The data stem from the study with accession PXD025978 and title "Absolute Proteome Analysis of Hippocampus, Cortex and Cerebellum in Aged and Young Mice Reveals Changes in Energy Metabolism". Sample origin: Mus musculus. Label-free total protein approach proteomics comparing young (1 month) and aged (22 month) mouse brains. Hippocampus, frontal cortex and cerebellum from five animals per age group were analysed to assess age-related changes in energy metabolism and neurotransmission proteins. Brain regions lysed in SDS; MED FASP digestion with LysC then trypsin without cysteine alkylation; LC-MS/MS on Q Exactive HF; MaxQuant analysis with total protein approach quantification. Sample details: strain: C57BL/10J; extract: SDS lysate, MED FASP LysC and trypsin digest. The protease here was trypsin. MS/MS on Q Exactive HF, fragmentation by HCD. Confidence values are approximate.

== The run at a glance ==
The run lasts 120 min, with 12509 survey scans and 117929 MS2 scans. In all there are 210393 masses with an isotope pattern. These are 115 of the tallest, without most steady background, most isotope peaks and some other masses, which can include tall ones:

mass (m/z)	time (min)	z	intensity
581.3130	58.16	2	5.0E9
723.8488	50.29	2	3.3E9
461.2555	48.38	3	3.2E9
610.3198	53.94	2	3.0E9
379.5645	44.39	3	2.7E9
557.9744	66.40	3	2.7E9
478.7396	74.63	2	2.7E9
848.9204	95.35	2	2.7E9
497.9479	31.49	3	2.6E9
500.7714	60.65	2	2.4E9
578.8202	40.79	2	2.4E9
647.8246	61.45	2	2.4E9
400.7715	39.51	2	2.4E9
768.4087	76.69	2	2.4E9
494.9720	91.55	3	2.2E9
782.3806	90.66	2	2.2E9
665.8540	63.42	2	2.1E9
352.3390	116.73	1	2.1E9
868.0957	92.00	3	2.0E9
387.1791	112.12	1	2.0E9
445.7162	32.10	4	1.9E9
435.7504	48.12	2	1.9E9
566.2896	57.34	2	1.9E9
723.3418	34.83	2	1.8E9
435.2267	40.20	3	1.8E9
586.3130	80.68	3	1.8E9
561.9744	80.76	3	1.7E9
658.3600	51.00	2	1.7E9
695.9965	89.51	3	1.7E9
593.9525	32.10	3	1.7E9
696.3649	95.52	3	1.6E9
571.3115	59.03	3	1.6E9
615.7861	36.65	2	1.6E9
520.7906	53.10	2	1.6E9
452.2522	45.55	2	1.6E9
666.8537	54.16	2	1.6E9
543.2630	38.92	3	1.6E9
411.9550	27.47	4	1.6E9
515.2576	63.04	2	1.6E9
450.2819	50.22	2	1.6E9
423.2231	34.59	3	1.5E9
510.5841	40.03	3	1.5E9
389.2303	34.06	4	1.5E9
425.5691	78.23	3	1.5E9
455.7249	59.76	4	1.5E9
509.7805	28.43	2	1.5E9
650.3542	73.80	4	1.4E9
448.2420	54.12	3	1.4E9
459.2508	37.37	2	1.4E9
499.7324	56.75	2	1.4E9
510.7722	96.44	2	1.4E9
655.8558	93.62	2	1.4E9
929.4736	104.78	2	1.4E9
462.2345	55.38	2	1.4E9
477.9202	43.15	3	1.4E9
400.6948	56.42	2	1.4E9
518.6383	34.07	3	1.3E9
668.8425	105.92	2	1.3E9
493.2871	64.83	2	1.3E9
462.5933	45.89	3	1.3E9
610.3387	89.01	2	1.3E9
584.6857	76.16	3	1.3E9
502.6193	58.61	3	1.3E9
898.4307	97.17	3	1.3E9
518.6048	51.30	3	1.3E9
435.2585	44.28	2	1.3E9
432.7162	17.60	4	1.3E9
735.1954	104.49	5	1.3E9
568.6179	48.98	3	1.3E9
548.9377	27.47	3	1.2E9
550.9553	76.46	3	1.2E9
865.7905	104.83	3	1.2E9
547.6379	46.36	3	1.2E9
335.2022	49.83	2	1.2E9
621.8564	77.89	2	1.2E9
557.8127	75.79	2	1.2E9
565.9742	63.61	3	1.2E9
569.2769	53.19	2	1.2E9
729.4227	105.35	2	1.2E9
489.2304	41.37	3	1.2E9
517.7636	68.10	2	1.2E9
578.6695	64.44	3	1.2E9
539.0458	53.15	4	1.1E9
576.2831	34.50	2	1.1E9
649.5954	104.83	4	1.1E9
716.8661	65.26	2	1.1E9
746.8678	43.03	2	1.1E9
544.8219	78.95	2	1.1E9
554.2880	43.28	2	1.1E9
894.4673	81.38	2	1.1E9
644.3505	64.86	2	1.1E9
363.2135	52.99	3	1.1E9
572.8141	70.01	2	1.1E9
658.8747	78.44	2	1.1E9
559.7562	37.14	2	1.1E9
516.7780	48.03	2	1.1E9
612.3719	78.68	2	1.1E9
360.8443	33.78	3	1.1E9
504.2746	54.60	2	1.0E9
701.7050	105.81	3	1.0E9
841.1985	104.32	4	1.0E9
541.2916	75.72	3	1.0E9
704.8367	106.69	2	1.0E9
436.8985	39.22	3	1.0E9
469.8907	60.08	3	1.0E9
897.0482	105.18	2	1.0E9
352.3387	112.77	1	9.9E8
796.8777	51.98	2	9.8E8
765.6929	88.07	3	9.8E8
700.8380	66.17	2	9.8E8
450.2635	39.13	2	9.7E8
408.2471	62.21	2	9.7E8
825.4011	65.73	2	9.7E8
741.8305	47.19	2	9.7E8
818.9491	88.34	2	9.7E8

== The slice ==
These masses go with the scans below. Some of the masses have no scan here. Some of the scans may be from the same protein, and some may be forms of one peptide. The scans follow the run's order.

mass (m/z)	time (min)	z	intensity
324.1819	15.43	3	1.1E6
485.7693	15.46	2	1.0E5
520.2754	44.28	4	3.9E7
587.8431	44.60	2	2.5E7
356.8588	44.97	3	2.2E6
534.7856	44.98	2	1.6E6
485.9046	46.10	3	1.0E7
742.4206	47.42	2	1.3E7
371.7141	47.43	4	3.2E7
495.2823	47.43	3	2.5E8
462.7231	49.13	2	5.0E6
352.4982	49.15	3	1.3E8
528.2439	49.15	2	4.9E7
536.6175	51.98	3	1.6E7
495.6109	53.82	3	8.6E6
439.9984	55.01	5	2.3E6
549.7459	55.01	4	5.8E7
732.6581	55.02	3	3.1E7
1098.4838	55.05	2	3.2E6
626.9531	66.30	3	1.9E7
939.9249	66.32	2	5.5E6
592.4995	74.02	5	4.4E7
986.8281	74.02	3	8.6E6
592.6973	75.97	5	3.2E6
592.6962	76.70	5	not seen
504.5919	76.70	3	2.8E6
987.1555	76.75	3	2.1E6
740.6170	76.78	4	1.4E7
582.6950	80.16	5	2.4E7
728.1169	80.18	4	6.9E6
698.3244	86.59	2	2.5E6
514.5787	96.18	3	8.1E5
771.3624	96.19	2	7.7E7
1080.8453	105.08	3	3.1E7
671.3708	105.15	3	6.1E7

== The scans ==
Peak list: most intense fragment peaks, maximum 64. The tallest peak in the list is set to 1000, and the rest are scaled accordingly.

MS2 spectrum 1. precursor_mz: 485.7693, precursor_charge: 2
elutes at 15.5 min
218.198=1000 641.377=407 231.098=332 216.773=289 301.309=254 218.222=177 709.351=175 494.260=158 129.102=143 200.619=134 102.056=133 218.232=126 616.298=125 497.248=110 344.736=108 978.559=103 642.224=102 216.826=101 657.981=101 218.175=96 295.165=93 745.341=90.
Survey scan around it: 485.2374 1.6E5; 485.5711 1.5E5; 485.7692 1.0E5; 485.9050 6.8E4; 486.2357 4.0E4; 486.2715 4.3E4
Top candidate: TEVPGPRSK
Confidence: 90%
From: 4-aminobutyrate aminotransferase, mitochondrial (Abat, P61922)
Fragment assignments: 641.377 -> y6, 231.098 -> b2, 129.102 -> y1-18, 102.056 -> E immonium

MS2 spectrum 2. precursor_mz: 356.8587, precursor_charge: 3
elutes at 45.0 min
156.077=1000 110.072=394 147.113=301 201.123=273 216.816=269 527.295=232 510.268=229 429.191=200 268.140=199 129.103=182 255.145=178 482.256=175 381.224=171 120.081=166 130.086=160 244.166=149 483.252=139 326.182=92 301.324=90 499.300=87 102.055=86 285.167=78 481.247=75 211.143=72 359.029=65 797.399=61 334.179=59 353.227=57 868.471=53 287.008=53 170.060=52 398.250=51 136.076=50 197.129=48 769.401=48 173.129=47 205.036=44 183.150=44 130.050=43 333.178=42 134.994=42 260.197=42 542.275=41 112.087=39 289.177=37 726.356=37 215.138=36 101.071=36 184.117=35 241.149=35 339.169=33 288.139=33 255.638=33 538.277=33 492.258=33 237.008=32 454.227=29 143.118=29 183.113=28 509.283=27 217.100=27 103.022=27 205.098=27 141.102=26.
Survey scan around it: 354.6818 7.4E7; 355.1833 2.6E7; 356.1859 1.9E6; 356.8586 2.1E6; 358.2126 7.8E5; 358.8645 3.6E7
Top candidate: QRLELCAVH
Confidence: 99%
From: Josephin-2 (Josd2, Q9CR30)
Fragment assignments: 156.077 -> y1, 110.072 -> H immonium, 527.295 -> b4, 510.268 -> b4-17, 429.191 -> y4, 268.140 -> b2-17, 255.145 -> y2, 381.224 -> b3-17, 326.182 -> y3, 499.300 -> a4, 102.055 -> E immonium, 285.167 -> b2, 797.399 -> b7-17, 398.250 -> b3, 542.275 -> y5, 112.087 -> R-17 immonium, 726.356 -> b6-17, 101.071 -> a1, 288.139 -> int. LCA, 255.638 -> b4-17^2, 509.283 -> b4-18, 217.100 -> int. LC

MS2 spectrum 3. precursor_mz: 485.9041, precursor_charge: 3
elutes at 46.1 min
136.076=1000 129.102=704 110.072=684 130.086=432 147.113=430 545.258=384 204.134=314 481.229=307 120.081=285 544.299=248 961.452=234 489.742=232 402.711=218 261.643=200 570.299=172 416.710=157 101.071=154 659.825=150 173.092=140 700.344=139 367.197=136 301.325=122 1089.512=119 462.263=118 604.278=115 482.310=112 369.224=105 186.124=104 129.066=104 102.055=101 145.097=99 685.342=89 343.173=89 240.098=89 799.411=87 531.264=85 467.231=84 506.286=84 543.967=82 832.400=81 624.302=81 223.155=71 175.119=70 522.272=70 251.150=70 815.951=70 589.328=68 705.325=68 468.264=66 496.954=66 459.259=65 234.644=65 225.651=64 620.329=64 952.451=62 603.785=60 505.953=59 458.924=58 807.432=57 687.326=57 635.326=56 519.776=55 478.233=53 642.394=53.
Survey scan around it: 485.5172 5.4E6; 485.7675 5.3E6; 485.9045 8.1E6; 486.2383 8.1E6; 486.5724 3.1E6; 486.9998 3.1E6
Top candidate: HLRDYFEQYGK
Confidence: 99%
From: Heterogeneous nuclear ribonucleoprotein A1 (Hnrnpa1, P49312)
Fragment assignments: 136.076 -> Y immonium, 129.102 -> y1-18, 110.072 -> H immonium, 130.086 -> y1-17, 147.113 -> y1, 545.258 -> b8^2, 204.134 -> y2, 481.229 -> b7^2, 120.081 -> F immonium, 961.452 -> b7, 261.643 -> b4^2, 416.710 -> b6^2, 101.071 -> Q immonium, 659.825 -> y10^2, 367.197 -> y3, 1089.512 -> b8, 186.124 -> y2-18, 102.055 -> E immonium, 685.342 -> b5, 343.173 -> b5^2, 624.302 -> y5, 223.155 -> a2, 251.150 -> b2, 478.233 -> y4-17

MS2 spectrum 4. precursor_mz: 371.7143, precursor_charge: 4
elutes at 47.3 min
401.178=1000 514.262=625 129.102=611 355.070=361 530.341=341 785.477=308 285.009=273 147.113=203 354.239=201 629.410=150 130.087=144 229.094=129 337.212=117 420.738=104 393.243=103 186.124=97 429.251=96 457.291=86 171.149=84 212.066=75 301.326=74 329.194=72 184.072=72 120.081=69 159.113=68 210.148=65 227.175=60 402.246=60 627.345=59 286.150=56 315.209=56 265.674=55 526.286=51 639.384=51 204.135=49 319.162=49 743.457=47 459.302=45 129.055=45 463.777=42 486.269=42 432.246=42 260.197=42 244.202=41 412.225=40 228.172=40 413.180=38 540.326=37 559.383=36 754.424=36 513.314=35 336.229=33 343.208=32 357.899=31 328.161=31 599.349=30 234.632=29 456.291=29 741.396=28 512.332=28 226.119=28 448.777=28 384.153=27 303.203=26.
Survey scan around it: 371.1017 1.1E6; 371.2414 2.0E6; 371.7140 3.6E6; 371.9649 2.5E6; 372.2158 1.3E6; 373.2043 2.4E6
Top candidate: REDLLNNVARVGK
Confidence: 99%
From: 4-aminobutyrate aminotransferase, mitochondrial (Abat, P61922)
Fragment assignments: 401.178 -> b3, 514.262 -> b4, 129.102 -> y1-18, 530.341 -> y5, 147.113 -> y1, 629.410 -> y6, 130.087 -> y1-17, 229.094 -> int. NN, 420.738 -> y8-17^2, 186.124 -> y2-18, 429.251 -> y8^2, 227.175 -> int. LL, 627.345 -> b5, 286.150 -> b2, 315.209 -> y6^2, 265.674 -> y5^2, 204.135 -> y2, 743.457 -> y7, 459.302 -> y4, 486.269 -> a4, 513.314 -> y5-17, 328.161 -> int. NNV, 599.349 -> a5, 741.396 -> b6, 384.153 -> b3-17, 303.203 -> y3

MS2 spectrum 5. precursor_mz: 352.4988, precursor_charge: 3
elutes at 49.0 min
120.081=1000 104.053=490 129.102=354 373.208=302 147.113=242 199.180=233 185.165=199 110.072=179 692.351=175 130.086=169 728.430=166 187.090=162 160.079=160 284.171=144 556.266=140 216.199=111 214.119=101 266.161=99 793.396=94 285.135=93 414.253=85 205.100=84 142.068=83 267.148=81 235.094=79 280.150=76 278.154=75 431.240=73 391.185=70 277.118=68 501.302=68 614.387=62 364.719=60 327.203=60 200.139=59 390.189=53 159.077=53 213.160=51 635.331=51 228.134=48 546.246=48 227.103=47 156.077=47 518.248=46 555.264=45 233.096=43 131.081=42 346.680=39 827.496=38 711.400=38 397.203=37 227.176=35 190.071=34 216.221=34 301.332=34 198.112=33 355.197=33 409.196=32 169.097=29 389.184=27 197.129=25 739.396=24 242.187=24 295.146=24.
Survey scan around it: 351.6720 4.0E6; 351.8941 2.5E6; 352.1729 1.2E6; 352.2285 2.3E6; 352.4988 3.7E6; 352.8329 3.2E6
Top candidate: MMTGGFFHK
Confidence: 99%
From: 4-aminobutyrate aminotransferase, mitochondrial (Abat, P61922)
Fragment assignments: 120.081 -> F immonium, 104.053 -> M immonium, 129.102 -> y1-18, 147.113 -> y1, 110.072 -> H immonium, 692.351 -> y6, 130.086 -> y1-17, 284.171 -> y2, 266.161 -> y2-18, 793.396 -> y7, 285.135 -> int. FH, 205.100 -> int. MT-28, 267.148 -> y2-17, 235.094 -> a2, 431.240 -> y3, 159.077 -> int. TG, 635.331 -> y5, 233.096 -> int. MT, 131.081 -> int. TG-28, 346.680 -> y6^2, 397.203 -> y7^2, 295.146 -> int. FF
Probably co-isolated: LIVNLKPEK, 3+, precursor 351.89. Ions: 227.176 -> b2, 373.208 -> y3, 501.302 -> y4, 614.387 -> y5, 728.430 -> y6, 827.496 -> y7

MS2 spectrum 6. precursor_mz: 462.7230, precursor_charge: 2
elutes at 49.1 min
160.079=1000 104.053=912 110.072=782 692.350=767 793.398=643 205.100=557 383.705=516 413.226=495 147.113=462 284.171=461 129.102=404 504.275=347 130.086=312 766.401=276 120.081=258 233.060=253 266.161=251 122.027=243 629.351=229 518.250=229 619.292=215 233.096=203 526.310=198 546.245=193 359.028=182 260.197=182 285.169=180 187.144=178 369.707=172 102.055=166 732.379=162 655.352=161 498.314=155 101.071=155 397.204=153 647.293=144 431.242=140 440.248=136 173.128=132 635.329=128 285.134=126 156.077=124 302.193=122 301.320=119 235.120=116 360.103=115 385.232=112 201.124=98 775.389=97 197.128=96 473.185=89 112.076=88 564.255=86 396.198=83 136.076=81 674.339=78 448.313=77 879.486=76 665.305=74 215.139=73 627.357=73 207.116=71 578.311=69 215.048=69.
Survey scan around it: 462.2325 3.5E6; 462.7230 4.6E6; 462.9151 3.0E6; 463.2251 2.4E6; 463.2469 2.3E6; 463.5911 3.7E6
Against scan 5, this peptide measures about 131.04 Da lighter. The two peak together, so the shorter may have broken off the longer in the ion source. Recurring here: scan 5's y1, y2, y3, y5, y6, y7 and y7^2.
Top candidate: MTGGFFHK
Confidence: 99%
From: 4-aminobutyrate aminotransferase, mitochondrial (Abat, P61922)
Fragment assignments: 104.053 -> M immonium, 110.072 -> H immonium, 692.350 -> y6, 793.398 -> y7, 205.100 -> a2, 147.113 -> y1, 284.171 -> y2, 129.102 -> y1-18, 130.086 -> y1-17, 120.081 -> F immonium, 266.161 -> y2-18, 233.096 -> b2, 397.204 -> y7^2, 431.242 -> y3, 635.329 -> y5, 775.389 -> y7-18, 578.311 -> y4

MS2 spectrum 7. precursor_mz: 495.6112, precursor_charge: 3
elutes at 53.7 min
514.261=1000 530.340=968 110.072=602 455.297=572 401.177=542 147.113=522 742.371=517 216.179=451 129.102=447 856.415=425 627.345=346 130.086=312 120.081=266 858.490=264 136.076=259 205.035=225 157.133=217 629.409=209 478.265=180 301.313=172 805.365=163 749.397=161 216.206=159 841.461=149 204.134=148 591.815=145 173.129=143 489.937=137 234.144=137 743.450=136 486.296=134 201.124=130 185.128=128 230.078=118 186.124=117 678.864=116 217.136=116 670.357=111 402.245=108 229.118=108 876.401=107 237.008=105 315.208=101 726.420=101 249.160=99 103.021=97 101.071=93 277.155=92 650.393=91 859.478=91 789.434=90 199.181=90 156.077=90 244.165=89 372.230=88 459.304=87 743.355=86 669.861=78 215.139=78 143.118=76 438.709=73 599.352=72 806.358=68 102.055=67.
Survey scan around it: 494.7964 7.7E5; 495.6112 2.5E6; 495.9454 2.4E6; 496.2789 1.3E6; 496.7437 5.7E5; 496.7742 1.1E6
Against scan 4, this peptide measures about 0.98 Da heavier. The peaks in common include scan 4's b5, y1, y2, y4, y5, y6, y6^2 and y7. Moved by the same mass: scan 4's b6 to 742.371.
Top candidate: REDLLN(+0.98)NVARVGK
Confidence: 99%
From: 4-aminobutyrate aminotransferase, mitochondrial (Abat, P61922)
Fragment assignments: 514.261 -> b4, 530.340 -> y5, 401.177 -> b3, 147.113 -> y1, 742.371 -> b6, 129.102 -> y1-18, 856.415 -> b7, 627.345 -> b5, 130.086 -> y1-17, 629.409 -> y6, 204.134 -> y2, 591.815 -> b10^2, 489.937 -> p-17^3, 743.450 -> y7, 201.124 -> int. DL-28, 230.078 -> int. N(+0.98)N, 186.124 -> y2-18, 670.357 -> b12^2 isotope, 229.118 -> int. DL, 315.208 -> y6^2, 726.420 -> y7-17, 372.230 -> y7^2, 459.304 -> y4, 669.861 -> b12^2, 599.352 -> a5, 102.055 -> E immonium

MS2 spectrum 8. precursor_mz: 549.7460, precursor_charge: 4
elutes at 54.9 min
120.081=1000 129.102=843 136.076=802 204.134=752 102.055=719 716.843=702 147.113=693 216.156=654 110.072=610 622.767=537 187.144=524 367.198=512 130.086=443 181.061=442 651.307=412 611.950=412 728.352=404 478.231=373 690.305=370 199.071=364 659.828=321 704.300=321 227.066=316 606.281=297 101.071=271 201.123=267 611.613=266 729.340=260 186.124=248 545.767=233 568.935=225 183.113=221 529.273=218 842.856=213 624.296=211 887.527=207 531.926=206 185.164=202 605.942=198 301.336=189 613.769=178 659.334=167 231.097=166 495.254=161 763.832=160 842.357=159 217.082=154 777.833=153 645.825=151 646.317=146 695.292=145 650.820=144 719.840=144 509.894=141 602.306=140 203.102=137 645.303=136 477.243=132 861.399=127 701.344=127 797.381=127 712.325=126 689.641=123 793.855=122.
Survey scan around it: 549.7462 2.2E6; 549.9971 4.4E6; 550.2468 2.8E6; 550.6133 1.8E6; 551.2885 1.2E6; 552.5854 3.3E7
Relative to scan 3, this peptide measures about 740.26 Da heavier. The peaks in common include that scan's y1, y2, y3, y5 and y10^2.
Top candidate: EDTEEHHLRDYFEQYGK
Confidence: 99%
From: Heterogeneous nuclear ribonucleoprotein A1 (Hnrnpa1, P49312)
Fragment assignments: 120.081 -> F immonium, 129.102 -> y1-18, 136.076 -> Y immonium, 204.134 -> y2, 102.055 -> a1, 147.113 -> y1, 110.072 -> H immonium, 622.767 -> b10-18^2, 367.198 -> y3, 130.086 -> y1-17, 651.307 -> y15^3, 728.352 -> y11^2, 478.231 -> y4-17, 659.828 -> y10^2, 704.300 -> b11-18^2, 227.066 -> b2-18, 606.281 -> y5-18, 101.071 -> Q immonium, 186.124 -> y2-18, 842.856 -> b13-17^2, 624.296 -> y5, 231.097 -> int. TE, 495.254 -> y4, 842.357 -> b13-18^2, 217.082 -> a2, 777.833 -> b12-18^2, 650.820 -> y10-18^2, 719.840 -> y11-17^2, 203.102 -> int. TE-28, 477.243 -> y4-18, 861.399 -> y13^2, 689.641 -> y16^3

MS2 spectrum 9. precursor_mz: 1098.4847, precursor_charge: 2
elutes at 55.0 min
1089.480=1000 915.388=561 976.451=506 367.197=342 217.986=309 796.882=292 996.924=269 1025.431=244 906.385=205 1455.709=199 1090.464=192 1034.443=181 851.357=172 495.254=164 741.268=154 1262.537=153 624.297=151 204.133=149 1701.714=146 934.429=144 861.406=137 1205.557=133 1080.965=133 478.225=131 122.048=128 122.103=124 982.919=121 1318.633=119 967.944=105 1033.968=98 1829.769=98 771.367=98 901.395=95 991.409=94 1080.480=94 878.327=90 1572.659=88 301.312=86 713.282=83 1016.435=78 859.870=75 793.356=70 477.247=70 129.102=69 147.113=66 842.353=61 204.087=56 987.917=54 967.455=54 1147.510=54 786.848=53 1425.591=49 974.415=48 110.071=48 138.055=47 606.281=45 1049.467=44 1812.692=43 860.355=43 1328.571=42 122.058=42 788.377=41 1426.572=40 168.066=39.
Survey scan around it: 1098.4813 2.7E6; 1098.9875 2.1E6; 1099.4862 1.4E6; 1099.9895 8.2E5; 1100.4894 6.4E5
Same neutral mass as scan 8, at another charge and at about the same time. Shared peaks include scan 8's y1, y2, y3, y4, y5 and y13^2.
Top candidate: EDTEEHHLRDYFEQYGK
Confidence: 99%
From: Heterogeneous nuclear ribonucleoprotein A1 (Hnrnpa1, P49312)
Fragment assignments: 1089.480 -> p-18^2, 915.388 -> b14^2, 976.451 -> y15^2, 367.197 -> y3, 796.882 -> y12^2, 996.924 -> b15^2, 1025.431 -> b16^2, 906.385 -> b14-18^2, 1455.709 -> y11, 851.357 -> b13^2, 495.254 -> y4, 741.268 -> b6, 1262.537 -> b10, 624.297 -> y5, 204.133 -> y2, 1701.714 -> b13, 934.429 -> y7, 861.406 -> y13^2, 1205.557 -> y9, 478.225 -> y4-17, 1318.633 -> y10, 967.944 -> y15-17^2, 1033.968 -> y16^2, 1829.769 -> b14, 771.367 -> y6, 991.409 -> b8, 878.327 -> b7, 1572.659 -> b12, 1016.435 -> b16-18^2, 477.247 -> y4-18, 129.102 -> y1-18, 147.113 -> y1, 842.353 -> b13-18^2, 987.917 -> b15-18^2, 1147.510 -> b9, 1425.591 -> b11, 110.071 -> H immonium, 606.281 -> y5-18, 788.377 -> y12-17^2

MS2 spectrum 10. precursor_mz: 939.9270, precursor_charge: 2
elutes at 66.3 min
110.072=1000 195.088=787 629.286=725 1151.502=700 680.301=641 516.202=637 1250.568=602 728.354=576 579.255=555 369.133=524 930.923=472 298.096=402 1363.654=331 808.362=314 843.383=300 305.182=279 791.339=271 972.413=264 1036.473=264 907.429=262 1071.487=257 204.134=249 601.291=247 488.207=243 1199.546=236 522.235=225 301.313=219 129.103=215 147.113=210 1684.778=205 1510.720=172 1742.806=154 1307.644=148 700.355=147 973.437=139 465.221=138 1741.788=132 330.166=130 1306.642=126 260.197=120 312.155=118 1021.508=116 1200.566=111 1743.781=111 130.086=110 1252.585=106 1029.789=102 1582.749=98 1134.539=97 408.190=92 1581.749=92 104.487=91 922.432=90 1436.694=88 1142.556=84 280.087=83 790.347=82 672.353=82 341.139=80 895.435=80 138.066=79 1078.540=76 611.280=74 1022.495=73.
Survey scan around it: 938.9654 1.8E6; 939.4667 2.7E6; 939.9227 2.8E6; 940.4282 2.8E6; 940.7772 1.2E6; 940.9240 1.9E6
Top candidate: HGCAFLVDEVQTGGGCTGK
Confidence: 99%
From: 4-aminobutyrate aminotransferase, mitochondrial (Abat, P61922)
Fragment assignments: 110.072 -> H immonium, 195.088 -> b2, 629.286 -> b6, 1151.502 -> y12, 680.301 -> y8, 516.202 -> b5, 1250.568 -> y13, 728.354 -> b7, 579.255 -> y7, 369.133 -> b4, 930.923 -> p-18^2, 298.096 -> b3, 1363.654 -> y14, 808.362 -> y9, 843.383 -> b8, 305.182 -> y3, 791.339 -> y9-17, 1036.473 -> y11, 907.429 -> y10, 1071.487 -> b10, 204.134 -> y2, 601.291 -> a6, 488.207 -> a5, 1199.546 -> b11, 522.235 -> y6, 129.103 -> y1-18, 147.113 -> y1, 1684.778 -> y17, 1510.720 -> y15, 1742.806 -> y18 isotope, 700.355 -> a7, 1741.788 -> y18, 130.086 -> y1-17, 1582.749 -> y16 isotope, 408.190 -> y4, 1581.749 -> y16, 280.087 -> b3-18, 790.347 -> y9-18, 341.139 -> a4, 611.280 -> b6-18

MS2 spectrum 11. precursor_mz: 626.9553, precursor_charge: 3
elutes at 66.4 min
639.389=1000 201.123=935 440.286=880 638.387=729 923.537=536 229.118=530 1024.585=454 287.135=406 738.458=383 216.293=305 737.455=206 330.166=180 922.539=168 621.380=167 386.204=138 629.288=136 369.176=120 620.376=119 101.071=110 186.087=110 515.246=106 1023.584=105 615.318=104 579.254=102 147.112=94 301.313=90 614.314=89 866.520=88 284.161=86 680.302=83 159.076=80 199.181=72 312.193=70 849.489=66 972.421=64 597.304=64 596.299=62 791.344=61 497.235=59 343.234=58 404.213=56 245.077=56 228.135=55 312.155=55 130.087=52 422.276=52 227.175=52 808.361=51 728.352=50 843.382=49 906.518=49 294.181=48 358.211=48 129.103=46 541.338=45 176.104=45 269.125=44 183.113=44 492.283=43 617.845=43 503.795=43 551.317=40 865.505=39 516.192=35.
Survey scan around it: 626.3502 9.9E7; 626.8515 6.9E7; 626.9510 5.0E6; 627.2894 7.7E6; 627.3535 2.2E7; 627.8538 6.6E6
Same neutral mass as scan 10, at another charge and at about the same time. Shared peaks include scan 10's b6, b7, b8, y1, y7, y8 and y9.
Top candidate: HGCAFLVDEVQTGGGCTGK
Confidence: 90%
From: 4-aminobutyrate aminotransferase, mitochondrial (Abat, P61922)
Fragment assignments: 629.288 -> b6, 101.071 -> Q immonium, 579.254 -> y7, 147.112 -> y1, 680.302 -> y8, 972.421 -> b9, 130.087 -> y1-17, 808.361 -> y9, 728.352 -> b7, 843.382 -> b8, 129.103 -> y1-18
Probably co-isolated: DLTGQVPTPPVK, 2+, precursor 626.35. Ions: 229.118 -> b2, 330.166 -> b3, 343.234 -> y3, 440.286 -> y4, 515.246 -> b5, 614.314 -> b6, 638.387 -> y6, 737.455 -> y7, 922.539 -> y9, 1023.584 -> y10

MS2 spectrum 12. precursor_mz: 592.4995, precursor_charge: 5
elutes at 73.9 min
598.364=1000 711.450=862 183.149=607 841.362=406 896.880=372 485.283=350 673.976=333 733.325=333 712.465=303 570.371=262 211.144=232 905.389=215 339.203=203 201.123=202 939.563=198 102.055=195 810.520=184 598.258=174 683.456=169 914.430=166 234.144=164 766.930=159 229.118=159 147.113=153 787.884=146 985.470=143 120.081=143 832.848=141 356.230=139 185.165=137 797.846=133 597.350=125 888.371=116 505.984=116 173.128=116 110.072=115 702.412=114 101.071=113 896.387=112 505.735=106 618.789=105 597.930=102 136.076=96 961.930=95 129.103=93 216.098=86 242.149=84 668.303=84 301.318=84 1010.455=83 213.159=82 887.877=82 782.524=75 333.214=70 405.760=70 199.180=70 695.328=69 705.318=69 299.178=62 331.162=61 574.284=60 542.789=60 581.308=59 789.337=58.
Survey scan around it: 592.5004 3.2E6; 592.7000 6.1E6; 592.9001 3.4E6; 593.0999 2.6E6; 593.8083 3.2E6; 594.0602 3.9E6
Top candidate: RTVAGIIVEPIQSEGGDNHASDDFFRK
Confidence: 99%
From: 4-aminobutyrate aminotransferase, mitochondrial (Abat, P61922)
Fragment assignments: 598.364 -> b6, 711.450 -> b7, 183.149 -> int. PI-28, 841.362 -> y15^2, 896.880 -> y16-17^2, 485.283 -> b5, 673.976 -> y18^3, 733.325 -> y13^2, 570.371 -> a6, 211.144 -> int. PI, 905.389 -> y16^2, 339.203 -> int. PIQ, 201.123 -> int. TV, 939.563 -> b9, 102.055 -> E immonium, 810.520 -> b8, 683.456 -> a7, 914.430 -> y7, 766.930 -> b15-18^2, 229.118 -> int. VE, 147.113 -> y1, 985.470 -> y8, 120.081 -> F immonium, 832.848 -> y15-17^2, 356.230 -> b7^2, 185.165 -> int. IV-28, 797.846 -> y14^2, 597.350 -> y4, 173.128 -> int. TV-28, 110.072 -> H immonium, 101.071 -> Q immonium, 896.387 -> y16-18^2, 618.789 -> y10^2, 961.930 -> y17^2, 129.103 -> y1-18, 216.098 -> int. QS, 242.149 -> int. IQ, 1010.455 -> y18^2, 213.159 -> int. IV, 782.524 -> a8, 405.760 -> b8^2, 299.178 -> y4^2, 789.337 -> y14-17^2

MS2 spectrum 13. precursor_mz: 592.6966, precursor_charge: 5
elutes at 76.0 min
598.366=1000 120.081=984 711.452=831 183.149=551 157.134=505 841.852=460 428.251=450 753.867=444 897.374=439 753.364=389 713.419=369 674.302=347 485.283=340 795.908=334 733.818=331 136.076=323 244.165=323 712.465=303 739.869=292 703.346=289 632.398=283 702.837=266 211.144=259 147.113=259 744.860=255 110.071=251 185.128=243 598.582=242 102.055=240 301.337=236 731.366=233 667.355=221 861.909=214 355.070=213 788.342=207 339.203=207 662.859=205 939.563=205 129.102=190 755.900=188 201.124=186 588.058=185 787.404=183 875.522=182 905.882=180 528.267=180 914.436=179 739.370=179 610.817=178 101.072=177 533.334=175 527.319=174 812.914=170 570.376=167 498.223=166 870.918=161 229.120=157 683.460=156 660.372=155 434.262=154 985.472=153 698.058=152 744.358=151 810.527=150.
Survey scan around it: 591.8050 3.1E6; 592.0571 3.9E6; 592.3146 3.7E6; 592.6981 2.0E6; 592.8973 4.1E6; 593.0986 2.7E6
Relative to scan 12, the neutral mass is about 0.99 Da heavier. Recurring here: that scan's b5, b6, b7, b8, b9, y1, y7 and y8. Moved by the same mass, divided by the ion's charge: that scan's y13^2 to 733.818, y15^2 to 841.852, y16^2 to 905.882, y18^3 to 674.302.
Top candidate: RTVAGIIVEPIQSEGGDN(+0.98)HASDDFFRK
Confidence: 80%
From: 4-aminobutyrate aminotransferase, mitochondrial (Abat, P61922), if the peptide is right
Fragment assignments: 598.366 -> b6, 120.081 -> F immonium, 711.452 -> b7, 841.852 -> y15^2, 897.374 -> y16-17^2, 674.302 -> y18^3, 485.283 -> b5, 733.818 -> y13^2, 147.113 -> y1, 110.071 -> H immonium, 102.055 -> E immonium, 339.203 -> int. PIQ, 939.563 -> b9, 129.102 -> y1-18, 905.882 -> y16^2, 914.436 -> y7, 101.072 -> Q immonium, 570.376 -> a6, 683.460 -> a7, 985.472 -> y8, 810.527 -> b8

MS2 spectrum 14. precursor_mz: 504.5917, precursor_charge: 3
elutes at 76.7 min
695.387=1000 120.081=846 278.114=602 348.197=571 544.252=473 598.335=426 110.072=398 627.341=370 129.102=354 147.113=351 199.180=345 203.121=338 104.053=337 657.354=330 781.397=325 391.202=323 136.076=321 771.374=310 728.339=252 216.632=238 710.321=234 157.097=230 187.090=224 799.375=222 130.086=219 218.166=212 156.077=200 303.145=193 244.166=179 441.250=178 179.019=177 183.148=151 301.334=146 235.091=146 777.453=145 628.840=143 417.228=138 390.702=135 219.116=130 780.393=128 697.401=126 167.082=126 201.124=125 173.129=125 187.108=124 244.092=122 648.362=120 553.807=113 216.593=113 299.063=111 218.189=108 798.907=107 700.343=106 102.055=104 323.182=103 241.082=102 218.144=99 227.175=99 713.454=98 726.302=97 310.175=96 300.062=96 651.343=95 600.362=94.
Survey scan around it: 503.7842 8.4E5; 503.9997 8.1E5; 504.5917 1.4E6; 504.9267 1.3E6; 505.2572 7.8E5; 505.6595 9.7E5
Top candidate: EEFRPSAPYRIF
Confidence: 85%
From: 4-aminobutyrate aminotransferase, mitochondrial (Abat, P61922)
Fragment assignments: 695.387 -> y5, 120.081 -> F immonium, 348.197 -> y5^2, 544.252 -> b4-18, 598.335 -> y4, 627.341 -> y10^2, 136.076 -> Y immonium, 728.339 -> b6-18, 799.375 -> b7-18, 553.807 -> y9^2, 102.055 -> a1, 241.082 -> b2-18

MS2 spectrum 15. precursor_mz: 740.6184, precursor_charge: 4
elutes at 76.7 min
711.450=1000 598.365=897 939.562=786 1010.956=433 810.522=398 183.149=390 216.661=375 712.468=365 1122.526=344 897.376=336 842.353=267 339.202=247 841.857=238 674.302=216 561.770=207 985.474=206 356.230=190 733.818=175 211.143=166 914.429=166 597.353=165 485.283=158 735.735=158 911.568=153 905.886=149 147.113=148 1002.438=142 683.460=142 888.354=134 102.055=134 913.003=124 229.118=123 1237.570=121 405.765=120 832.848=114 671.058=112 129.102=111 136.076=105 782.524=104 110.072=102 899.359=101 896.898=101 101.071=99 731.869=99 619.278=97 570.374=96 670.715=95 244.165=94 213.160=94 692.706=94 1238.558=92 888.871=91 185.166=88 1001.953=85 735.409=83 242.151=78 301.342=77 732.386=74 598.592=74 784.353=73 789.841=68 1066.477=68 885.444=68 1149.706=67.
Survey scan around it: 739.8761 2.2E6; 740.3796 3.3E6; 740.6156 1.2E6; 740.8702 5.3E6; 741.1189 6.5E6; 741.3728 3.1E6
Compared with scan 12, the neutral mass is about 0.98 Da heavier. Recurring here: that scan's b7^2, b8, b8^2, b9, y1, y4, y7 and y8. Moved by the same mass, divided by the ion's charge: that scan's y10^2 to 619.278, y13^2 to 733.818, y15^2 to 841.857, y16^2 to 905.886, y18^2 to 1010.956.
Top candidate: RTVAGIIVEPIQSEGGDN(+0.98)HASDDFFRK
Confidence: 99%
From: 4-aminobutyrate aminotransferase, mitochondrial (Abat, P61922)
Fragment assignments: 711.450 -> b7, 598.365 -> b6, 939.562 -> b9, 1010.956 -> y18^2, 810.522 -> b8, 183.149 -> int. PI-28, 1122.526 -> y9, 897.376 -> y16-17^2, 842.353 -> y15^2 isotope, 339.202 -> int. PIQ, 841.857 -> y15^2, 674.302 -> y18^3, 561.770 -> y9^2, 985.474 -> y8, 356.230 -> b7^2, 733.818 -> y13^2, 211.143 -> int. PI, 914.429 -> y7, 597.353 -> y4, 485.283 -> b5, 911.568 -> a9, 905.886 -> y16^2, 147.113 -> y1, 1002.438 -> y18-17^2, 683.460 -> a7, 102.055 -> E immonium, 229.118 -> int. VE, 1237.570 -> y10, 405.765 -> b8^2, 832.848 -> y15-18^2, 129.102 -> y1-18, 782.524 -> a8, 110.072 -> H immonium, 101.071 -> Q immonium, 619.278 -> y10^2, 570.374 -> a6, 213.160 -> int. IV, 185.166 -> int. IV-28, 1001.953 -> y18-18^2, 242.151 -> int. IQ, 1066.477 -> y19-18^2, 1149.706 -> b11

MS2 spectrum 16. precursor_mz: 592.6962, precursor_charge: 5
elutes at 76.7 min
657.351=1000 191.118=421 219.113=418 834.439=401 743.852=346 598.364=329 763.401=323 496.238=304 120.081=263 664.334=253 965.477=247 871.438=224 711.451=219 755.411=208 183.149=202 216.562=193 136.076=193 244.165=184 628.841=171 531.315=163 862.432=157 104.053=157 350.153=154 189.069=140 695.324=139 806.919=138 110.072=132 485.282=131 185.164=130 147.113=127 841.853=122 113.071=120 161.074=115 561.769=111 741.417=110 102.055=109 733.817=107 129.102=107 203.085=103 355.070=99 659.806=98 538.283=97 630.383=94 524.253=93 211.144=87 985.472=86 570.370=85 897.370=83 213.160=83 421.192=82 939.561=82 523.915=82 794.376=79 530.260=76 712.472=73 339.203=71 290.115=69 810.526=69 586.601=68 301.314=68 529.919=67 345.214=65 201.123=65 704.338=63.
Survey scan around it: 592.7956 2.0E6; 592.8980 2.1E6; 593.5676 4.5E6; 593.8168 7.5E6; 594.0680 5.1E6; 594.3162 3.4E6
Same neutral mass as scan 15, in a different charge state and at about the same time. The peaks in common include that scan's b7, b8, b9, y1, y8, y9^2, y13^2 and y15^2.
Top candidate: RTVAGIIVEPIQSEGGDN(+0.98)HASDDFFRK
Confidence: 85%
From: 4-aminobutyrate aminotransferase, mitochondrial (Abat, P61922)
Fragment assignments: 598.364 -> b6, 120.081 -> F immonium, 711.451 -> b7, 110.072 -> H immonium, 485.282 -> b5, 147.113 -> y1, 841.853 -> y15^2, 561.769 -> y9^2, 102.055 -> E immonium, 733.817 -> y13^2, 129.102 -> y1-18, 985.472 -> y8, 570.370 -> a6, 897.370 -> y16-17^2, 939.561 -> b9, 810.526 -> b8

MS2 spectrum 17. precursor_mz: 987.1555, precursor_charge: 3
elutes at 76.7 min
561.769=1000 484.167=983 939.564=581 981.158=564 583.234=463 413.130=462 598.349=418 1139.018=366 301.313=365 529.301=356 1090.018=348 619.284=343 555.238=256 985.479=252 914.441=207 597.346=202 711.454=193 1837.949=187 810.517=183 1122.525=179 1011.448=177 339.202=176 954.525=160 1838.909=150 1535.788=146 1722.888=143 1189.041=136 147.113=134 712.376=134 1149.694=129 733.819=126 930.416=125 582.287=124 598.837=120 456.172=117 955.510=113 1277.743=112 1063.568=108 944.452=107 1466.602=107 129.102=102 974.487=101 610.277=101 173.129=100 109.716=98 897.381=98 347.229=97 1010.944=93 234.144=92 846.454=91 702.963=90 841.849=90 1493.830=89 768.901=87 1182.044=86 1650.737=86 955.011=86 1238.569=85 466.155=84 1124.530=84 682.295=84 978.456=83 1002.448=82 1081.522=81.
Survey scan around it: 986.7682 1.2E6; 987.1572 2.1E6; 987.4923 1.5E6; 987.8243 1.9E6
The same neutral mass as scan 16, at another charge and at about the same time. Recurring here: scan 16's b7, b8, b9, y1, y8, y9^2, y13^2 and y15^2.
Top candidate: RTVAGIIVEPIQSEGGDN(+0.98)HASDDFFRK
Confidence: 99%
From: 4-aminobutyrate aminotransferase, mitochondrial (Abat, P61922)
Fragment assignments: 561.769 -> y9^2, 939.564 -> b9, 981.158 -> p-18^3, 619.284 -> y10^2, 985.479 -> y8, 914.441 -> y7, 597.346 -> y4, 711.454 -> b7, 1837.949 -> b18, 810.517 -> b8, 1122.525 -> y9, 1011.448 -> y18^2 isotope, 339.202 -> int. PIQ, 1722.888 -> b17, 147.113 -> y1, 712.376 -> y5, 1149.694 -> b11, 733.819 -> y13^2, 1277.743 -> b12, 1466.602 -> y13, 129.102 -> y1-18, 610.277 -> y10-18^2, 897.381 -> y16-17^2, 347.229 -> b7-18^2, 1010.944 -> y18^2, 234.144 -> b5-18^2, 841.849 -> y15^2, 1493.830 -> b14, 1182.044 -> b23^2, 1124.530 -> b22^2, 1002.448 -> y18-17^2

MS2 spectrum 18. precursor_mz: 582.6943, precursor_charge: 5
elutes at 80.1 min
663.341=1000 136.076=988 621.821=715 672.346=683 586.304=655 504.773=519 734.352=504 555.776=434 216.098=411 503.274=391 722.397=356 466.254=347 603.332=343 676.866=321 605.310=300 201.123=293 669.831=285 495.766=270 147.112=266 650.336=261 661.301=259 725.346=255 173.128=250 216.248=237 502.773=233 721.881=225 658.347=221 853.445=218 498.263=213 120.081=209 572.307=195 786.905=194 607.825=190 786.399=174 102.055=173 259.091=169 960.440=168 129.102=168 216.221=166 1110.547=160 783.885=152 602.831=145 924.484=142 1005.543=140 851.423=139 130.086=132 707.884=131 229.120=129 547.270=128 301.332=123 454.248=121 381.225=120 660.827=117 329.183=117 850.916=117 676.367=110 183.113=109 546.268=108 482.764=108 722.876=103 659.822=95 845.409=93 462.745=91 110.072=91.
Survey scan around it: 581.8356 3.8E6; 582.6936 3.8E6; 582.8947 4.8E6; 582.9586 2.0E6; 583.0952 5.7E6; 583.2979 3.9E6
Top candidate: RSRGFGFVTYATVEEVDAAMNARPHK
Confidence: 99%
From: Heterogeneous nuclear ribonucleoprotein A1 (Hnrnpa1, P49312)
Fragment assignments: 663.341 -> b12-18^2, 136.076 -> Y immonium, 621.821 -> b11^2, 672.346 -> b12^2, 586.304 -> b10^2, 504.773 -> b9^2, 734.352 -> y13^2, 555.776 -> y10^2, 605.310 -> y11^2, 201.123 -> int. VT, 669.831 -> y12^2, 495.766 -> b9-18^2, 147.112 -> y1, 725.346 -> y13-18^2, 173.128 -> int. VT-28, 721.881 -> b13^2, 853.445 -> y7, 498.263 -> y9^2, 120.081 -> F immonium, 786.905 -> b14^2 isotope, 786.399 -> b14^2, 102.055 -> E immonium, 259.091 -> int. EE, 129.102 -> y1-18, 1110.547 -> y10, 783.885 -> y14^2, 924.484 -> y8, 851.423 -> b15^2 isotope, 130.086 -> y1-17, 229.120 -> int. VE, 454.248 -> b8^2, 381.225 -> y3, 660.827 -> y12-18^2, 850.916 -> b15^2, 183.113 -> int. VT-18, 462.745 -> y8^2, 110.072 -> H immonium

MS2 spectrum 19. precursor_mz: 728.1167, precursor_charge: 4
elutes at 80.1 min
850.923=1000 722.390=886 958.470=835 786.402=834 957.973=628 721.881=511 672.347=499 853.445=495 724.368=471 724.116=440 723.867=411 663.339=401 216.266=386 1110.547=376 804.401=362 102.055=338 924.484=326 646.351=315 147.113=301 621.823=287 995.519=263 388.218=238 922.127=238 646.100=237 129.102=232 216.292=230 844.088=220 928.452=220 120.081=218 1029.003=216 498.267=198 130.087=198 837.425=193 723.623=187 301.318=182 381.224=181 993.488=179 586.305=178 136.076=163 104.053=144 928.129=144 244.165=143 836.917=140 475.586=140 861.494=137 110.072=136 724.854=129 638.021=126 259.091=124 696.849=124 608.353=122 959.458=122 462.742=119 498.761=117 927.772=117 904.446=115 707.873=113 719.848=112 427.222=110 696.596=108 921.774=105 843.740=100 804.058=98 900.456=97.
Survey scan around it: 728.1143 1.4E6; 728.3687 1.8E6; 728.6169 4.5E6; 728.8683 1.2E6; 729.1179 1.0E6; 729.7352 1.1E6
The same neutral mass as scan 18, in a different charge state and at about the same time. Shared peaks include scan 18's b15^2, y1, y3, y7, y8, y8^2, y9^2 and y10.
Top candidate: RSRGFGFVTYATVEEVDAAMNARPHK
Confidence: 99%
From: Heterogeneous nuclear ribonucleoprotein A1 (Hnrnpa1, P49312)
Fragment assignments: 850.923 -> b15^2, 958.470 -> b17^2 isotope, 786.402 -> b14^2, 957.973 -> b17^2, 721.881 -> b13^2, 672.347 -> b12^2, 853.445 -> y7, 724.368 -> p-17^4 2nd isotope, 724.116 -> p-17^4 isotope, 723.867 -> p-17^4, 663.339 -> b12-18^2, 1110.547 -> y10, 102.055 -> E immonium, 924.484 -> y8, 147.113 -> y1, 621.823 -> b11^2, 995.519 -> y9, 129.102 -> y1-18, 120.081 -> F immonium, 1029.003 -> b19^2, 498.267 -> y9^2, 130.087 -> y1-17, 723.623 -> p-18^4, 381.224 -> y3, 993.488 -> b18^2, 586.305 -> b10^2, 136.076 -> Y immonium, 104.053 -> M immonium, 110.072 -> H immonium, 259.091 -> int. EE, 462.742 -> y8^2, 427.222 -> y7^2, 843.740 -> b23^3, 900.456 -> b16^2

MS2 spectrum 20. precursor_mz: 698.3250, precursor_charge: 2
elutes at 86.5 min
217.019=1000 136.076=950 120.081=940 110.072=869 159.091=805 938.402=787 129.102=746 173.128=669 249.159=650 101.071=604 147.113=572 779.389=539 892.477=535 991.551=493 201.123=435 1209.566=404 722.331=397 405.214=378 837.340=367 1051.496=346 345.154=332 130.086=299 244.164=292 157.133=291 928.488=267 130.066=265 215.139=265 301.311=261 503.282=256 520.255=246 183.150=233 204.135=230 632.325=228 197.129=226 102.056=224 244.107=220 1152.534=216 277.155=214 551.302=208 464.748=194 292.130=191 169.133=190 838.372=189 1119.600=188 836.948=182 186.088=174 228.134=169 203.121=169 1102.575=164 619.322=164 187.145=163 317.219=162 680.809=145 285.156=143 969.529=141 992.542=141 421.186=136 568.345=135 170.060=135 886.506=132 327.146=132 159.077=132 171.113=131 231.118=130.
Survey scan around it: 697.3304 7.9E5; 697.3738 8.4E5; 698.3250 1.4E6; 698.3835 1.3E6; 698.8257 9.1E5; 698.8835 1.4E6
Top candidate: WGTLTDCVVMRD
Confidence: 99%
From: Heterogeneous nuclear ribonucleoprotein A1 (Hnrnpa1, P49312) (or a close relative)
Fragment assignments: 159.091 -> W immonium, 938.402 -> y8, 1209.566 -> y11, 722.331 -> y6, 1051.496 -> y9, 345.154 -> b3, 520.255 -> y4, 244.107 -> b2, 1152.534 -> y10, 619.322 -> y5, 421.186 -> y3, 327.146 -> b3-18

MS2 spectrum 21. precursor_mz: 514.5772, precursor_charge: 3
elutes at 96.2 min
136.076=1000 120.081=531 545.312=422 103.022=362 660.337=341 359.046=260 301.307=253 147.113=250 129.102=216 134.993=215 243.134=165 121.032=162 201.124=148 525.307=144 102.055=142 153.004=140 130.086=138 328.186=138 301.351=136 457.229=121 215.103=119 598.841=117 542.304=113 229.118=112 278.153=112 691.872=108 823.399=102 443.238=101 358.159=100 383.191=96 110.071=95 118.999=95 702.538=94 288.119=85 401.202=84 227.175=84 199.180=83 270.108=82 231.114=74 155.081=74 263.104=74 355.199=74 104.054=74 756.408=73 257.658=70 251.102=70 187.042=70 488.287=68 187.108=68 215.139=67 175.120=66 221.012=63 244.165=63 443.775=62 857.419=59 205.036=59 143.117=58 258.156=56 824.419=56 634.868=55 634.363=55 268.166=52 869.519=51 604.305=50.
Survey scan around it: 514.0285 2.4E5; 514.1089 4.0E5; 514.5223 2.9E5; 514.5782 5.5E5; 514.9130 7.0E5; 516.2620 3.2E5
Top candidate: VDIEFDYDGPLMK
Confidence: 99%
From: 4-aminobutyrate aminotransferase, mitochondrial (Abat, P61922)
Fragment assignments: 136.076 -> Y immonium, 120.081 -> F immonium, 545.312 -> y5, 660.337 -> y6, 147.113 -> y1, 129.102 -> y1-18, 243.134 -> int. IE, 201.124 -> int. DI-28, 102.055 -> E immonium, 130.086 -> y1-17, 328.186 -> b3, 457.229 -> b4, 215.103 -> b2, 229.118 -> int. DI, 278.153 -> y2, 823.399 -> y7, 358.159 -> int. DIE, 383.191 -> int. DGPL, 270.108 -> int. DGP, 155.081 -> int. GP, 263.104 -> int. FD, 104.054 -> M immonium, 488.287 -> y4, 187.108 -> a2, 215.139 -> int. IE-28, 268.166 -> int. GPL, 604.305 -> b5

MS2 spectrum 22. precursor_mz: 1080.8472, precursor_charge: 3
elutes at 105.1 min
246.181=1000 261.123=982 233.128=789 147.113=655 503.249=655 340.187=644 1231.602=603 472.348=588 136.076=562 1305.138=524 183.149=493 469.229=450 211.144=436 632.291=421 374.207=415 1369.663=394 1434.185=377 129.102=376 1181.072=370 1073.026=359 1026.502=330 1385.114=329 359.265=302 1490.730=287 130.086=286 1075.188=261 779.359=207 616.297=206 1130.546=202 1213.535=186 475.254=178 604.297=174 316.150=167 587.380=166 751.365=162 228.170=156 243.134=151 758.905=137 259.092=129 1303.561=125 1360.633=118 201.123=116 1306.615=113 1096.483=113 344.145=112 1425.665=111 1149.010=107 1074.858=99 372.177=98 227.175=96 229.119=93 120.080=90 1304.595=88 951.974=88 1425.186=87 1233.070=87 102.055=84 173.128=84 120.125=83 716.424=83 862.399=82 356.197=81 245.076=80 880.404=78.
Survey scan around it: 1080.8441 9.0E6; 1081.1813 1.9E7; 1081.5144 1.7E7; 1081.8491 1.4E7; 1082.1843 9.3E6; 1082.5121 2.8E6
Top candidate: YPLEEFTTDNQQEEARCLEEVEDLIVK
Confidence: 90%
Runners-up: PYLEEFTTDNQQEEARCLEEVEDLIVK (confidence 5%)
From: 4-aminobutyrate aminotransferase, mitochondrial (Abat, P61922)
Fragment assignments (first sequence): 246.181 -> y2, 261.123 -> b2, 233.128 -> a2, 147.113 -> y1, 503.249 -> b4, 340.187 -> int. PLE, 1231.602 -> y21^2, 472.348 -> y4, 136.076 -> Y immonium, 1305.138 -> y22^2, 183.149 -> int. PL-28, 469.229 -> int. PLEE, 211.144 -> int. PL, 632.291 -> b5, 374.207 -> b3, 1369.663 -> y23^2, 1434.185 -> y24^2, 129.102 -> y1-18, 1181.072 -> y20^2, 1073.026 -> y18^2, 1385.114 -> b23^2, 359.265 -> y3, 1490.730 -> y25^2, 130.086 -> y1-17, 1075.188 -> p-17^3, 779.359 -> b6, 616.297 -> int. PLEEF, 1130.546 -> y19^2, 1213.535 -> b20^2, 475.254 -> a4, 604.297 -> a5, 587.380 -> y5, 751.365 -> a6, 228.170 -> y2-18, 243.134 -> int. LE, 758.905 -> y13^2, 259.092 -> int. EE, 1360.633 -> y23-18^2, 201.123 -> int. EV-28, 1096.483 -> b9, 344.145 -> int. VED, 1425.665 -> y24-17^2, 1149.010 -> b19^2, 1074.858 -> p-18^3, 372.177 -> int. LEE, 227.175 -> int. LI, 229.119 -> int. EV, 120.080 -> F immonium, 951.974 -> y16^2, 1425.186 -> y24-18^2, 102.055 -> E immonium, 716.424 -> y6, 862.399 -> b7-18, 356.197 -> b3-18, 245.076 -> int. ED, 880.404 -> b7

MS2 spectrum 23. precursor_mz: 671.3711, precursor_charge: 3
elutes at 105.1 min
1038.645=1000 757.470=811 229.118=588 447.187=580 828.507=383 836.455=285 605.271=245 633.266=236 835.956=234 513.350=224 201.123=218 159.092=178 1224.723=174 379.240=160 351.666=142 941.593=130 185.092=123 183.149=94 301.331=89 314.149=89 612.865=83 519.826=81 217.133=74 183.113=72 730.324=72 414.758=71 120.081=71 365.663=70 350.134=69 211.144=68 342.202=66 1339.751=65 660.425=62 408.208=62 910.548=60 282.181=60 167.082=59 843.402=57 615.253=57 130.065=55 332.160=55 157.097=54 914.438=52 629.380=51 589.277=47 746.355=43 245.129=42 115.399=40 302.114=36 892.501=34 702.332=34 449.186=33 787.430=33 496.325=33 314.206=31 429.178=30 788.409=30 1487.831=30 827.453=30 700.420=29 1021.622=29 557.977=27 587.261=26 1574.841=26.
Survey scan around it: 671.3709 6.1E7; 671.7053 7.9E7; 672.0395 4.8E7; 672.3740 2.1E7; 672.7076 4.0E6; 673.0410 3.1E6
Top candidate: IDIPSFDWPIAPFPRLK
Confidence: 99%
From: 4-aminobutyrate aminotransferase, mitochondrial (Abat, P61922)
Fragment assignments: 1038.645 -> y9, 757.470 -> y6, 229.118 -> b2, 447.187 -> int. PSFD, 828.507 -> y7, 836.455 -> y14^2 isotope, 633.266 -> int. PSFDW, 835.956 -> y14^2, 513.350 -> y4, 201.123 -> a2, 159.092 -> W immonium, 1224.723 -> y10, 379.240 -> y6^2, 941.593 -> y8, 185.092 -> int. PS, 183.149 -> int. IP-28, 314.149 -> int. PSF-18, 612.865 -> y10^2, 519.826 -> y9^2, 217.133 -> int. PF-28, 730.324 -> int. PSFDWP, 414.758 -> y7^2, 120.081 -> F immonium, 350.134 -> int. SFD, 211.144 -> int. IP, 342.202 -> b3, 1339.751 -> y11, 660.425 -> y5, 282.181 -> int. PIA, 167.082 -> int. PS-18, 332.160 -> int. PSF, 157.097 -> int. PS-28, 245.129 -> int. PF, 302.114 -> int. DW, 892.501 -> y15^2, 787.430 -> y13^2, 496.325 -> y4-17, 314.206 -> a3, 1021.622 -> y9-17

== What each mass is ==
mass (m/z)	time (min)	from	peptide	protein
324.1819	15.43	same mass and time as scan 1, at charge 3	TEVPGPRSK	Abat
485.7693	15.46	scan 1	TEVPGPRSK	Abat
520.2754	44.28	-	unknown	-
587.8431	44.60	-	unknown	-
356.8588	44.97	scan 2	QRLELCAVH	Josd2
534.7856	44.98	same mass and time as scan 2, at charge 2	QRLELCAVH	Josd2
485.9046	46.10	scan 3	HLRDYFEQYGK	Hnrnpa1
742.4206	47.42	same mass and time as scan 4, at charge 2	REDLLNNVARVGK	Abat
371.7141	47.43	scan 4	REDLLNNVARVGK	Abat
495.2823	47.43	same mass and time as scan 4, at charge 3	REDLLNNVARVGK	Abat
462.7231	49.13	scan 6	MTGGFFHK	Abat
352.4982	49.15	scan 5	MMTGGFFHK	Abat
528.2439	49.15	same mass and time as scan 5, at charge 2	MMTGGFFHK	Abat
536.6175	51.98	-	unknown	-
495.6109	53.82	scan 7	REDLLN(+0.98)NVARVGK	Abat
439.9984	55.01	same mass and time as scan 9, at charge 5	EDTEEHHLRDYFEQYGK	Hnrnpa1
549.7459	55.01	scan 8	EDTEEHHLRDYFEQYGK	Hnrnpa1
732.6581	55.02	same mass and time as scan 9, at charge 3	EDTEEHHLRDYFEQYGK	Hnrnpa1
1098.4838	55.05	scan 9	EDTEEHHLRDYFEQYGK	Hnrnpa1
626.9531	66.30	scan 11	HGCAFLVDEVQTGGGCTGK	Abat
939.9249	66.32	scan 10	HGCAFLVDEVQTGGGCTGK	Abat
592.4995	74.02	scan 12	RTVAGIIVEPIQSEGGDNHASDDFFRK	Abat
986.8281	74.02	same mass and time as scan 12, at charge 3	RTVAGIIVEPIQSEGGDNHASDDFFRK	Abat
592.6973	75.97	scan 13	RTVAGIIVEPIQSEGGDN(+0.98)HASDDFFRK (uncertain)	Abat, if the peptide is right
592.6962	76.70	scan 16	RTVAGIIVEPIQSEGGDN(+0.98)HASDDFFRK	Abat
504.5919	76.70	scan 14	EEFRPSAPYRIF	Abat
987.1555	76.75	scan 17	RTVAGIIVEPIQSEGGDN(+0.98)HASDDFFRK	Abat
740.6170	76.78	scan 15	RTVAGIIVEPIQSEGGDN(+0.98)HASDDFFRK	Abat
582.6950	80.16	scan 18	RSRGFGFVTYATVEEVDAAMNARPHK	Hnrnpa1
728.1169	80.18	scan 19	RSRGFGFVTYATVEEVDAAMNARPHK	Hnrnpa1
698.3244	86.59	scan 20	WGTLTDCVVMRD	Hnrnpa1 (or a close relative)
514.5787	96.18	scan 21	VDIEFDYDGPLMK	Abat
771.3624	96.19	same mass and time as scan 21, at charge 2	VDIEFDYDGPLMK	Abat
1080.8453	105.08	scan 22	YPLEEFTTDNQQEEARCLEEVEDLIVK	Abat
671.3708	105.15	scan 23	IDIPSFDWPIAPFPRLK	Abat

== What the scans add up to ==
- Scans 1, 4, 5, 6, 7, 10, 11, 12, 14, 15, 16, 17, 21, 22 and 23: 10 peptides of 4-aminobutyrate aminotransferase, mitochondrial (Abat, P61922). These scans cover residues 35-56, 236-279, 285-311, 319-337, 359-379 and 401-413 of its 500 residues. Scan 13 may belong here too.
- Scans 3, 8, 9, 18, 19 and 20: 4 peptides of Heterogeneous nuclear ribonucleoprotein A1 (Hnrnpa1, P49312). These scans cover residues 37-48, 53-78 and 114-130 of its 320 residues. 1 of the peptides could also come from a close relative.